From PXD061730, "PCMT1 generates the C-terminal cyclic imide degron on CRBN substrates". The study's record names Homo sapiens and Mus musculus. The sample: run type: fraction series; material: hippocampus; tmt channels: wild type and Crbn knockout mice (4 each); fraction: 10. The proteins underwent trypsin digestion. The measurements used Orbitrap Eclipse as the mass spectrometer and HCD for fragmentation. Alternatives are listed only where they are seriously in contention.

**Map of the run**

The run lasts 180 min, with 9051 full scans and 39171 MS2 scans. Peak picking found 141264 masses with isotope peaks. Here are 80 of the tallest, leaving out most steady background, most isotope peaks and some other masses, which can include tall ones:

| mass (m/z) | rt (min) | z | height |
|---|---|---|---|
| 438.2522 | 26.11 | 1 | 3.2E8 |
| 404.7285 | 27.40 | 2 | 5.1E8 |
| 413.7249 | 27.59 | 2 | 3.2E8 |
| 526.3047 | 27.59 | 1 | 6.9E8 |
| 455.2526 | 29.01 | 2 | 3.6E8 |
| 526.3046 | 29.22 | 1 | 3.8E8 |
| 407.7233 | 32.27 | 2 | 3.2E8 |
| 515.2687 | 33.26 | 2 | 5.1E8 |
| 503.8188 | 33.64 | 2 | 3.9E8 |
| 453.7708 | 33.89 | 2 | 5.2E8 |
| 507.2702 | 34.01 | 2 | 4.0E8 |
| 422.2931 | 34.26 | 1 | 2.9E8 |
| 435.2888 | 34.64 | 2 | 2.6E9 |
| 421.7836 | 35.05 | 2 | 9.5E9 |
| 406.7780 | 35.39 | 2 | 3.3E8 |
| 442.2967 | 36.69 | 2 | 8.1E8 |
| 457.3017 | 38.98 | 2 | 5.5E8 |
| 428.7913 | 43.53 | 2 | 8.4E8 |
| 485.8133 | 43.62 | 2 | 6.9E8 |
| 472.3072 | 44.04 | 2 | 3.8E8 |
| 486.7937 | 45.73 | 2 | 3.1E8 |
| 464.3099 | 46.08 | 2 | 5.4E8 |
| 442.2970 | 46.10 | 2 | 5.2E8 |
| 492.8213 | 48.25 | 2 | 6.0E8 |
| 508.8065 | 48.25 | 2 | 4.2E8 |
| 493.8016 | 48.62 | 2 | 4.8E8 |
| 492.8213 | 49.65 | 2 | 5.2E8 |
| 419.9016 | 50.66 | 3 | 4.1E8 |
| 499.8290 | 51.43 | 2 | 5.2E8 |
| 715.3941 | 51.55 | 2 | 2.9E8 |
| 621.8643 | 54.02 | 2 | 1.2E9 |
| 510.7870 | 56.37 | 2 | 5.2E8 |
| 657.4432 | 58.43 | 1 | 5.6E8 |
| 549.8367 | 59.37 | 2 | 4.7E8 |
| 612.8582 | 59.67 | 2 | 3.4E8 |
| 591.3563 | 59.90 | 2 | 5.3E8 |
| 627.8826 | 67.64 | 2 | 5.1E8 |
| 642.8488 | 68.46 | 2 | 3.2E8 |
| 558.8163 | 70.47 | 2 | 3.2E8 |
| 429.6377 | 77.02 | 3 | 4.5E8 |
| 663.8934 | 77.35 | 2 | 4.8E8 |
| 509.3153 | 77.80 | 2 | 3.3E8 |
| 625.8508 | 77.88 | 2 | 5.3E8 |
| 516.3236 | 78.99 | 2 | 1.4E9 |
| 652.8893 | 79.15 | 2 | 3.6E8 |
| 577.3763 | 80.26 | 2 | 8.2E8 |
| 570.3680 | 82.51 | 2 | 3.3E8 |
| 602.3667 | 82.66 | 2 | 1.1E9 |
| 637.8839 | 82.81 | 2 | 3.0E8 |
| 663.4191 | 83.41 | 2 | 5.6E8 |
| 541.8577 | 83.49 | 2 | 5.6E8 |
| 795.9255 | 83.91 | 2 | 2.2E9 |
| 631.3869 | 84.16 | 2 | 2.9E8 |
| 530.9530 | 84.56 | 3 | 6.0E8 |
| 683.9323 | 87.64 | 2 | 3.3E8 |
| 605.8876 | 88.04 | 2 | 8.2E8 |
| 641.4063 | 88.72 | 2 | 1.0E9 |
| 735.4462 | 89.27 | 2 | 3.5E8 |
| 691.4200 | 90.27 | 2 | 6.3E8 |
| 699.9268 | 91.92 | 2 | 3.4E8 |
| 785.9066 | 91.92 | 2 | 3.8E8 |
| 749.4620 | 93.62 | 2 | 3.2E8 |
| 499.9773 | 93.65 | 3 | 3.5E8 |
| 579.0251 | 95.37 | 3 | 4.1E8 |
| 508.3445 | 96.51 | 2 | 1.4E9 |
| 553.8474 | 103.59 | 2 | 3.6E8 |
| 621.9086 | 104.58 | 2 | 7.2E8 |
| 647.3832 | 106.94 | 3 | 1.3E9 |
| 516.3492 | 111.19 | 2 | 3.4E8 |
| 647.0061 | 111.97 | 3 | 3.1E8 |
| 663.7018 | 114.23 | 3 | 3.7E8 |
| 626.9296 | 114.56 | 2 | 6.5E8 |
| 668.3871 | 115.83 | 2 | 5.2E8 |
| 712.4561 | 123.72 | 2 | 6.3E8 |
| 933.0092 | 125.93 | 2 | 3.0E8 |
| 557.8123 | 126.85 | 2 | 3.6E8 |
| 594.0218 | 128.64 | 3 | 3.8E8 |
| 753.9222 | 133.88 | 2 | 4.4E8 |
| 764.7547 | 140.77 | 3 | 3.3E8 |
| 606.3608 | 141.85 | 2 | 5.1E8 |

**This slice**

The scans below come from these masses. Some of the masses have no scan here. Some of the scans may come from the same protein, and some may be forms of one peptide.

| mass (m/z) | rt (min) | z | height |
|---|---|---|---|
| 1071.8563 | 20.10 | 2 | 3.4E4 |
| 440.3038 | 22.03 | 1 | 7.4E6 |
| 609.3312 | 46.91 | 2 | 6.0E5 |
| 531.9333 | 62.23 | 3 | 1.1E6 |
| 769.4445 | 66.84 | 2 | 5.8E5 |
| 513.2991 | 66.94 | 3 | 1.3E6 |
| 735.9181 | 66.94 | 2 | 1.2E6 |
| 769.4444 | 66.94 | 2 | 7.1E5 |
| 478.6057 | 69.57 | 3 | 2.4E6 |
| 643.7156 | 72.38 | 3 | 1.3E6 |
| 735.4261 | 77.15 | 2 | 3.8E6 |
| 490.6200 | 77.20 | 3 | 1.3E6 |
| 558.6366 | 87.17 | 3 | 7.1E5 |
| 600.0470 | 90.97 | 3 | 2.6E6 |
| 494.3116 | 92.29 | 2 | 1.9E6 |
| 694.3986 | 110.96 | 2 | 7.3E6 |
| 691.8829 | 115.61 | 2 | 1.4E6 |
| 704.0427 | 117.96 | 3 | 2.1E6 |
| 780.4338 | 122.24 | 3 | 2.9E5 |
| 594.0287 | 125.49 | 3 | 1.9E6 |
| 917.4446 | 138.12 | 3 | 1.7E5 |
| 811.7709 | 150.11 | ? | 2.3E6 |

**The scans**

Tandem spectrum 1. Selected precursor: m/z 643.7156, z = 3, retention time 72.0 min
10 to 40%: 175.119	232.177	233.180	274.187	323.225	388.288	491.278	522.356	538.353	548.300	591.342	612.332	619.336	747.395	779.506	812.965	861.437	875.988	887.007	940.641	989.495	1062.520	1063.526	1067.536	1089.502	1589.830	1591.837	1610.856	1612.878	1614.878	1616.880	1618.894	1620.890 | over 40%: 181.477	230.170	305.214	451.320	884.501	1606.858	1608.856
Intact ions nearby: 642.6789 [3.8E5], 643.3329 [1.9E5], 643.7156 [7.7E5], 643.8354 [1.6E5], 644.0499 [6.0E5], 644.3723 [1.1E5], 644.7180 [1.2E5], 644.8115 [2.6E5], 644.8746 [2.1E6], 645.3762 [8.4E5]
Putative IDs:
1) [TMTpro]-GEGAQNQGK[TMTpro]K[TMTpro] - firm
Peak assignments:
305.21 intact tag
451.32 y1
491.28 b2
548.30 b3
591.34 a4
619.34 b4
747.40 b5
861.44 b6
940.64 y3
989.50 b7

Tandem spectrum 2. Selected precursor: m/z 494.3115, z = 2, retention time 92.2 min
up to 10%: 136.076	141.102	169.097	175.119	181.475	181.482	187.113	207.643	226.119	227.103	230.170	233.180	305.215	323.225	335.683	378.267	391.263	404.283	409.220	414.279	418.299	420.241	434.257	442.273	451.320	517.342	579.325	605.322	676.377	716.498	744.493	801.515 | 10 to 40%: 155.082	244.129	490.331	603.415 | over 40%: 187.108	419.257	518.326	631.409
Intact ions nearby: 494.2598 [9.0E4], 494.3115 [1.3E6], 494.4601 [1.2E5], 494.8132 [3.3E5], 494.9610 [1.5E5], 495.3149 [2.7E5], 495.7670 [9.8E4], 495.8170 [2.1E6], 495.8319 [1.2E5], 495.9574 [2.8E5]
Putative IDs:
1) [TMTpro]-NVIIGPA - firm
Peak assignments:
155.08 internal-GP
169.10 y2-18
187.11 y2
226.12 y3-18
244.13 y3
305.22 intact tag
391.26 a1
419.26 b1
490.33 a2
518.33 b2
603.42 a3
631.41 b3
716.50 a4
744.49 b4
801.52 b5

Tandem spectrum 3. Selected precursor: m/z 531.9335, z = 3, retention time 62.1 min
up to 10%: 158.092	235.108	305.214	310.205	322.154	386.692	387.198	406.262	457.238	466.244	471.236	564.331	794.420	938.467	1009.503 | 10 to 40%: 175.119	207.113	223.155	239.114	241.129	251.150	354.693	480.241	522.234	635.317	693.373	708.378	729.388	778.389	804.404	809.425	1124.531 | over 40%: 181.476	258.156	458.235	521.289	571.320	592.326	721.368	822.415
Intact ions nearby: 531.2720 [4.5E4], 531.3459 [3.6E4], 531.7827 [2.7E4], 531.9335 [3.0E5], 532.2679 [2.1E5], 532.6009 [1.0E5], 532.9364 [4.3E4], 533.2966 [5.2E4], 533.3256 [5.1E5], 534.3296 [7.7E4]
Putative IDs:
1) [TMTpro]-TDAETHLAEM[Oxidation]R - firm
Peak assignments:
158.09 y1-17
175.12 y1
223.16 internal-HL-28
239.11 internal-TH
251.15 internal-HL
258.16 y2-64
305.21 intact tag
322.15 y2
354.69 y6-64(2+)
386.69 y6(2+)
387.20 y3-64
406.26 b1
458.24 y4-64
471.24 b6-18(2+)
480.24 b6(2+)
521.29 b2
522.23 y4
564.33 a3
571.32 y5-64
592.33 b3
635.32 y5
693.37 a4
708.38 y6-64
721.37 b4
794.42 a5
804.40 b5-18
809.43 y7-64
822.42 b5
938.47 y8-64
1009.50 y9-64
1124.53 y10-64

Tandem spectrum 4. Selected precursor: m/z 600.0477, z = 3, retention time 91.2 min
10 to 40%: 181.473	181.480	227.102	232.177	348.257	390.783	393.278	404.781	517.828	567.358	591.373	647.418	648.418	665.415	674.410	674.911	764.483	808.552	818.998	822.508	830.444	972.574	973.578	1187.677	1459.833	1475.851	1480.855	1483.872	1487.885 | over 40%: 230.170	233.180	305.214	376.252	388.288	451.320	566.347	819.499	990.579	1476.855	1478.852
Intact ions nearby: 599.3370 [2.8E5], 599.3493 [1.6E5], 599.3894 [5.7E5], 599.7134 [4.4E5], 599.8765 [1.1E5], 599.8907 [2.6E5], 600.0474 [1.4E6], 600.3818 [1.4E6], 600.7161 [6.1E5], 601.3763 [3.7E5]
Putative IDs:
1) [TMTpro]-AK[TMTpro]PEVVDK[TMTpro] - firm
Peak assignments:
305.21 intact tag
348.26 a1
376.25 b1
404.78 b2(2+)
451.32 y1
517.83 b4(2+)
566.35 y2
567.36 b5(2+)
665.42 y3
674.41 b7(2+)
674.91 b7(2+)+i
764.48 y4
808.55 b2
972.57 y6-18
990.58 y6

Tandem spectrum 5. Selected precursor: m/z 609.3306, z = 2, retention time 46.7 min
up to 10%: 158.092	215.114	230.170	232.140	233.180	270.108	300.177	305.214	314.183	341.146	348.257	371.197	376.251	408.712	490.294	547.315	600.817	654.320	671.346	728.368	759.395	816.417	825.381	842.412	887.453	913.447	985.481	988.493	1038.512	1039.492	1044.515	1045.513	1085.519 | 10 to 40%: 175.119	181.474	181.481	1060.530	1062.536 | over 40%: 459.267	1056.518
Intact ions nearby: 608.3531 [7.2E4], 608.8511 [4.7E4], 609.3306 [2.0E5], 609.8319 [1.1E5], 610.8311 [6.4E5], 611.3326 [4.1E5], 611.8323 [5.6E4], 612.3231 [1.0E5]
Putative IDs:
1) [TMTpro]-ANGPDGAVGR - firm
Peak assignments:
158.09 y1-17
175.12 y1
215.11 y2-17
232.14 y2
270.11 internal-GPD
305.21 intact tag
314.18 y3-17
341.15 internal-PDGA
348.26 a1
376.25 b1
459.27 y5
490.29 b2
547.32 b3
600.82 precursor-17(2+)
654.32 y7-17
671.35 y7
728.37 y8
759.40 b5
816.42 b6
825.38 y9-17
842.41 y9
887.45 b7

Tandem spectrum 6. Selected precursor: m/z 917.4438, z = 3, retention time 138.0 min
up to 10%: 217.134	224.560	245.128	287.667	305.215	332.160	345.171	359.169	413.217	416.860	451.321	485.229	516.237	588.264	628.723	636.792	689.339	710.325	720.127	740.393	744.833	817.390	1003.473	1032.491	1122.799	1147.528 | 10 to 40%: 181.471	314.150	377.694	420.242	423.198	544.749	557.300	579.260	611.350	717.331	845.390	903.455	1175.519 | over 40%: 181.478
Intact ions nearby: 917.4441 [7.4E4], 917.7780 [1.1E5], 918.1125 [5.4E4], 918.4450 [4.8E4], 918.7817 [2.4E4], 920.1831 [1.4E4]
Putative IDs:
1) [TMTpro]-DHC[Carbamidomethyl]QWGSPFSVIEYEC[Carbamidomethyl]K[TMTpro] - firm
Peak assignments:
217.13 internal-PF-28
245.13 internal-PF
305.22 intact tag
314.15 internal-SPF-18
332.16 internal-SPF
359.17 b3(2+)
420.24 b1
423.20 b4(2+)
451.32 y1
516.24 b5(2+)
544.75 b6(2+)
557.30 b2
579.26 b7-18(2+)
588.26 b7(2+)
611.35 y2
636.79 b8(2+)
689.34 a3
710.33 b9(2+)
717.33 b3
740.39 y3
744.83 b10-18(2+)
817.39 a4
845.39 b4
903.46 y4
1032.49 y5
1147.53 a7
1175.52 b7

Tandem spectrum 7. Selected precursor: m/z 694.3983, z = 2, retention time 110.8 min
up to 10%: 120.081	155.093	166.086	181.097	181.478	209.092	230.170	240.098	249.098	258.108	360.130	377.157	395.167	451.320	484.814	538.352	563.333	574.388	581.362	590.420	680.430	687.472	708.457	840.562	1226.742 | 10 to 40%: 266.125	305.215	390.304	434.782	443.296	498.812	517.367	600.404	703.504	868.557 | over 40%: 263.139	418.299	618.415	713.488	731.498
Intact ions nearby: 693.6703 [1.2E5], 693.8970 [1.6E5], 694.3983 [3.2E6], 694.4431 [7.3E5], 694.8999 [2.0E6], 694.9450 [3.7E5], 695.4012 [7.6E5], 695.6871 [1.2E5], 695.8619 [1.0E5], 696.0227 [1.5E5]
Putative IDs:
1) [TMTpro]-IVTIHQEPF - firm
Peak assignments:
120.08 immonium F
166.09 y1
240.10 internal-QE-18
258.11 internal-QE
263.14 y2
266.13 internal-HQ
305.22 intact tag
377.16 internal-HQE-18
390.30 a1
395.17 internal-HQE
418.30 b1
434.78 b5(2+)
498.81 b6(2+)
517.37 b2
563.33 b7(2+)
590.42 a3
600.40 b3-18
618.42 b3
703.50 a4
713.49 b4-18
731.50 b4
840.56 a5
868.56 b5

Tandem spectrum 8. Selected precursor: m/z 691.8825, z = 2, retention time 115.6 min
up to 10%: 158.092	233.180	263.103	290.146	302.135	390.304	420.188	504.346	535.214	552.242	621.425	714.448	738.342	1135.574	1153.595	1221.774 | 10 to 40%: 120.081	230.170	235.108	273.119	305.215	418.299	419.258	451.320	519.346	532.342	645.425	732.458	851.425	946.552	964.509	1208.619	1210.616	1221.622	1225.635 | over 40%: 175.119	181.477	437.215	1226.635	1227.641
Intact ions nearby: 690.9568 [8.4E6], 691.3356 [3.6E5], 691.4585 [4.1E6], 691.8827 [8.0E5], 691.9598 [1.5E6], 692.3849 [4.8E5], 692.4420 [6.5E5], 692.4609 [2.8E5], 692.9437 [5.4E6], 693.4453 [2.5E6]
Putative IDs:
1) [TMTpro]-NLLSVDFDR - firm
Peak assignments:
120.08 immonium F
158.09 y1-17
175.12 y1
235.11 internal-DF-28
263.10 internal-DF
273.12 y2-17
290.15 y2
302.14 internal-SVD
305.22 intact tag
419.26 b1
420.19 y3-17
437.22 y3
504.35 a2
532.34 b2
535.21 y4-17
552.24 y4
645.43 b3
714.45 b4-18
732.46 b4
738.34 y6
851.43 y7
946.55 b6
964.51 y8

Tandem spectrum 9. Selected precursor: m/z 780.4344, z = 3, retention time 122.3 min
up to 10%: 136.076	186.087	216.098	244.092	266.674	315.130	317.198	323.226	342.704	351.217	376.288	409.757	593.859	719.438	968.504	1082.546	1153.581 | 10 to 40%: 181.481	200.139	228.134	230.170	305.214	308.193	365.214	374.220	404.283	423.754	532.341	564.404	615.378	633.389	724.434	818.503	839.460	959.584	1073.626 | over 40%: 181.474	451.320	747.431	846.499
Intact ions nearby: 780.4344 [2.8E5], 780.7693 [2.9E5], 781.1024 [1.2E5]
Putative IDs:
1) [TMTpro]-VQTNVLNIANEDC[Carbamidomethyl]IK[TMTpro] - firm
Peak assignments:
186.09 internal-AN
200.14 internal-LN-28
216.10 internal-TN
228.13 internal-LN
244.09 internal-NE
305.21 intact tag
315.13 internal-ANE
376.29 a1
404.28 b1
451.32 y1
532.34 b2
564.40 y2
615.38 b3-18
633.39 b3
719.44 a4
724.43 y3
747.43 b4
818.50 a5
839.46 y4
846.50 b5
959.58 b6
968.50 y5
1073.63 b7
1082.55 y6
1153.58 y7

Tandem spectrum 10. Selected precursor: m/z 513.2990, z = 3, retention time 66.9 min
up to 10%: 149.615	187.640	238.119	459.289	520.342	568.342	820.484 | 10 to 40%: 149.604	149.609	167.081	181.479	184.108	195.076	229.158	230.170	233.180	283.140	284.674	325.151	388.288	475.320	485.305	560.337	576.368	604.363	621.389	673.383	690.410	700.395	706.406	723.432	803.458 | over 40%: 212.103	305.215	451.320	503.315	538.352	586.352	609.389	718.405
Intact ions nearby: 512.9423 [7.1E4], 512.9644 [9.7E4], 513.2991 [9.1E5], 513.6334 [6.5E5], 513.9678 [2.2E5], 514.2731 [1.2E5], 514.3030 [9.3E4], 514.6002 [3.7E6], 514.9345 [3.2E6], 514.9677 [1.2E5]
Putative IDs:
1) [TMTpro]-PTTNPNASK[TMTpro] - firm
Peak assignments:
184.11 internal-NP-28
212.10 internal-NP
283.14 internal-PNA
305.22 intact tag
451.32 y1
475.32 a2
485.31 b2-18
503.32 b2
520.34 y2-18
538.35 y2
576.37 a3
586.35 b3-18
604.36 b3
609.39 y3
690.41 a4
700.40 b4-18
706.41 y4-17
718.41 b4
723.43 y4
803.46 y5-17
820.48 y5

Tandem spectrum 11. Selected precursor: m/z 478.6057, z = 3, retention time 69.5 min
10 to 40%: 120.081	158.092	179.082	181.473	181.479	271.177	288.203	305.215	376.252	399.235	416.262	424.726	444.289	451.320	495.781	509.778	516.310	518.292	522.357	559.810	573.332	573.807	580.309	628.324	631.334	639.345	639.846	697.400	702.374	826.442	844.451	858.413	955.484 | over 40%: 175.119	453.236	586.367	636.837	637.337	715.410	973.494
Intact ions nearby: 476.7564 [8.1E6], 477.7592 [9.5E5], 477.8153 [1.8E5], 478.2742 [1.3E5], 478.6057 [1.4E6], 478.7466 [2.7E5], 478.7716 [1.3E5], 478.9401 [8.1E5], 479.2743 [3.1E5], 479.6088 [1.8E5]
Putative IDs:
1) [TMTpro]-REEEGLQLR - tentative
2) [TMTpro]-REEEGIQLR - tentative
These differ only by I and L, which have the same mass.
Peak assignments (top candidate):
158.09 y1-17
175.12 y1
271.18 y2-17
288.20 y2
305.22 intact tag
399.24 y3-17
416.26 y3
424.73 b4(2+)
453.24 b5(2+)
509.78 b6(2+)
573.33 b2-17
573.81 b7(2+)
586.37 y5
697.40 y6-18
702.37 b3-17
715.41 y6
826.44 y7-18
844.45 y7
955.48 y8-18
973.49 y8

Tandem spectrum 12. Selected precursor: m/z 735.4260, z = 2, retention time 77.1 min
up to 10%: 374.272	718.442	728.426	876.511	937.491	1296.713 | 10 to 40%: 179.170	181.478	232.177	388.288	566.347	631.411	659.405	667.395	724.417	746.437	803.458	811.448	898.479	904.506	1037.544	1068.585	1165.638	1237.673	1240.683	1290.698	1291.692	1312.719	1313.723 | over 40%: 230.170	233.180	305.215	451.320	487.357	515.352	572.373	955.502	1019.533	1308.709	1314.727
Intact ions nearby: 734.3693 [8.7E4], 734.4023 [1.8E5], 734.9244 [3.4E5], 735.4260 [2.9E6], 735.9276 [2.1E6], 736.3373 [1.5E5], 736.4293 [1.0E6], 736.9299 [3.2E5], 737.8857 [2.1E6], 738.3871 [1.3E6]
Putative IDs:
1) [TMTpro]-PLGSSGTDK[TMTpro] - firm
Peak assignments:
305.22 intact tag
374.27 a1
451.32 y1
487.36 a2
515.35 b2
566.35 y2
572.37 b3
631.41 a4
659.41 b4
667.40 y3
718.44 a5
724.42 y4
728.43 b5-18
746.44 b5
803.46 b6
811.45 y5
876.51 a7
898.48 y6
904.51 b7
937.49 y7-18
955.50 y7
1019.53 b8
1068.59 y8

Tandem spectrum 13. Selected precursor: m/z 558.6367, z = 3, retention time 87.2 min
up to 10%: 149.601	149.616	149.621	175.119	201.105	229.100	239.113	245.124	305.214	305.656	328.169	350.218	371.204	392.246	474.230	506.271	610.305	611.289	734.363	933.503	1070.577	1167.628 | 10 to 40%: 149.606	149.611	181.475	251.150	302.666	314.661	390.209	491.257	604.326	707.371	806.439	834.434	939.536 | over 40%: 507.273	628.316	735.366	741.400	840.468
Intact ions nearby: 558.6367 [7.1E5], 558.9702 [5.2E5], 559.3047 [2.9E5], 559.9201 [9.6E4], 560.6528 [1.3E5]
Putative IDs:
1) [TMTpro]-SDPMVVLHTQSR - firm
Peak assignments:
175.12 y1
201.11 internal-PM-28
229.10 internal-PM
239.11 internal-HT
245.12 y2-17
251.15 internal-LH
305.21 intact tag
305.66 y5-18(2+)
314.66 y5(2+)
328.17 internal-PMV
350.22 internal-VLH
371.20 y6(2+)
390.21 y3
392.25 b1
474.23 y4-17
491.26 y4
507.27 b2
604.33 b3
610.31 y5-18
611.29 y5-17
628.32 y5
707.37 a4
735.37 b4
741.40 y6
806.44 a5
834.43 b5
840.47 y7
933.50 b6
939.54 y8
1070.58 y9
1167.63 y10

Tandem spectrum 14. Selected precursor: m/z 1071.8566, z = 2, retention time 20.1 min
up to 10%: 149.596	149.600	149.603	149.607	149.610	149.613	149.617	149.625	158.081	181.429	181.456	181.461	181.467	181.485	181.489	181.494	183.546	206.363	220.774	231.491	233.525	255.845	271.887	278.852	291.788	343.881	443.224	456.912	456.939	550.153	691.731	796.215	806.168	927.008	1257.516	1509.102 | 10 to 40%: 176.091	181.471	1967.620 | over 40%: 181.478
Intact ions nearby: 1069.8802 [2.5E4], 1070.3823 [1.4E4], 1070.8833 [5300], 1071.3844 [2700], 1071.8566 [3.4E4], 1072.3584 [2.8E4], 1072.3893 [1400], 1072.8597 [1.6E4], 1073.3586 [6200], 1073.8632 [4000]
Putative IDs: not identified

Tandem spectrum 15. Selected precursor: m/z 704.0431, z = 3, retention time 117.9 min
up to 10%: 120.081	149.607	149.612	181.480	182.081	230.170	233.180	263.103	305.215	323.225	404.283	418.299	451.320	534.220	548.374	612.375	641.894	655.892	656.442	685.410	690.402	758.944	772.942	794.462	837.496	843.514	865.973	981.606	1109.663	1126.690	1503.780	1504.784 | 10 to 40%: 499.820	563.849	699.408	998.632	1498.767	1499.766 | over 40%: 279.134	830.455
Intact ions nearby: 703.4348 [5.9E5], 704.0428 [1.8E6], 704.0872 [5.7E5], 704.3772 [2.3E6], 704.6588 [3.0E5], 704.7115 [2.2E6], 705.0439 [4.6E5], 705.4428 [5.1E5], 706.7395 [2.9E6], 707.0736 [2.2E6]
Putative IDs:
1) [TMTpro]-VIRPLDQPSSFDATPY - firm
Peak assignments:
120.08 immonium F
182.08 y1
263.10 internal-FD
279.13 y2
305.22 intact tag
404.28 b1
499.82 b6(2+)
534.22 internal-PSSFD
563.85 b7(2+)
612.38 b8(2+)
655.89 b9(2+)
656.44 b3-17
690.40 b10-18(2+)
699.41 b10(2+)
772.94 b11(2+)
830.46 b12(2+)
865.97 b13(2+)
981.61 b6-17
998.63 b6
1109.66 b7-17
1126.69 b7

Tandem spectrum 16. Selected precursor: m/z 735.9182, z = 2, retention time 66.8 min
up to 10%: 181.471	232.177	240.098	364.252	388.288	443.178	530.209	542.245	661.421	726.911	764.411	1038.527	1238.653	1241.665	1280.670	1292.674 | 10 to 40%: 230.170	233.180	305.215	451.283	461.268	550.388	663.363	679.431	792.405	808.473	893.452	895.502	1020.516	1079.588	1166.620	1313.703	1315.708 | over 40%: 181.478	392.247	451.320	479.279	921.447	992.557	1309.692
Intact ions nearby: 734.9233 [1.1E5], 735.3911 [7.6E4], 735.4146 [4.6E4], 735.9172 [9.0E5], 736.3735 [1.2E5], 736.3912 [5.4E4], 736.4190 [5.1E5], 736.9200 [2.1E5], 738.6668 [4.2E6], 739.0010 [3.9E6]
Putative IDs:
1) [TMTpro]-SSPSEEVK[TMTpro] - firm
Peak assignments:
305.22 intact tag
364.25 a1
392.25 b1
443.18 internal-PSEE
451.28 a2
451.32 y1
461.27 b2-18
479.28 b2
542.25 internal-PSEEV
550.39 y2
661.42 y3-18
663.36 b4
679.43 y3
726.91 precursor-18(2+)
764.41 a5
792.41 b5
808.47 y4
893.45 a6
895.50 y5
921.45 b6
992.56 y6
1020.52 b7
1079.59 y7

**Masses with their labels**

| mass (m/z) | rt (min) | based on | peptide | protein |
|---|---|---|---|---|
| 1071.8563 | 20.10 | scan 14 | not assigned | - |
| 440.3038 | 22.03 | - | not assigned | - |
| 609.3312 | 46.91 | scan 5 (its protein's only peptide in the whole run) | [TMTpro]-ANGPDGAVGR | Rab27a (rests on one peptide) |
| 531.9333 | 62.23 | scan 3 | [TMTpro]-TDAETHLAEM[Oxidation]R | Numa1 |
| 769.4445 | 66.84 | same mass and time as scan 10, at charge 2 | [TMTpro]-PTTNPNASK[TMTpro] | Csrp1 |
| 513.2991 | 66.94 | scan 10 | [TMTpro]-PTTNPNASK[TMTpro] | Csrp1 |
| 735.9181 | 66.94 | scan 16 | [TMTpro]-SSPSEEVK[TMTpro] | Cand1 |
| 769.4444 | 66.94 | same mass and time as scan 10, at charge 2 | [TMTpro]-PTTNPNASK[TMTpro] | Csrp1 |
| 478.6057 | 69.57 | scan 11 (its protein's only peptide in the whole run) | [TMTpro]-REEEGLQLR (I or L uncertain) | Kpna6 (or a close relative) (rests on one peptide) |
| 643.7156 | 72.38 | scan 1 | [TMTpro]-GEGAQNQGK[TMTpro]K[TMTpro] | Rrbp1 |
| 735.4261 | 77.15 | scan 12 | [TMTpro]-PLGSSGTDK[TMTpro] | Itsn1 |
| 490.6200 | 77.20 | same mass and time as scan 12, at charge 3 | [TMTpro]-PLGSSGTDK[TMTpro] | Itsn1 |
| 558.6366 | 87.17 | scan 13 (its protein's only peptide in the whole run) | [TMTpro]-SDPMVVLHTQSR | Cpne9 (rests on one peptide) |
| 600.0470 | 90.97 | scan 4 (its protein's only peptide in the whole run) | [TMTpro]-AK[TMTpro]PEVVDK[TMTpro] | Kdsr (rests on one peptide) |
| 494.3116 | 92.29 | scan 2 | [TMTpro]-NVIIGPA | Tgm2 |
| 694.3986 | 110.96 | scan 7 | [TMTpro]-IVTIHQEPF | Grin1 |
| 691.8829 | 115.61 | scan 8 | [TMTpro]-NLLSVDFDR | Tenm3 |
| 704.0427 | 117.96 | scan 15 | [TMTpro]-VIRPLDQPSSFDATPY | Cand1 |
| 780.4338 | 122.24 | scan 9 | [TMTpro]-VQTNVLNIANEDC[Carbamidomethyl]IK[TMTpro] | Tenm3 |
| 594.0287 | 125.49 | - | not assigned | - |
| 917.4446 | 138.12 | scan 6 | [TMTpro]-DHC[Carbamidomethyl]QWGSPFSVIEYEC[Carbamidomethyl]K[TMTpro] | Cnrip1 |
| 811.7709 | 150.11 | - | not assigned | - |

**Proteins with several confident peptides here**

- Scans 8 and 9: 2 peptides of Teneurin-3 (Tenm3, Q9WTS6). These scans cover residues 1789-1797 and 2525-2539 of its 2715 residues.
- Scans 15 and 16: 2 peptides of Cullin-associated NEDD8-dissociated protein 1 (Cand1, Q6ZQ38). These scans cover residues 549-564 and 866-873 of its 1230 residues.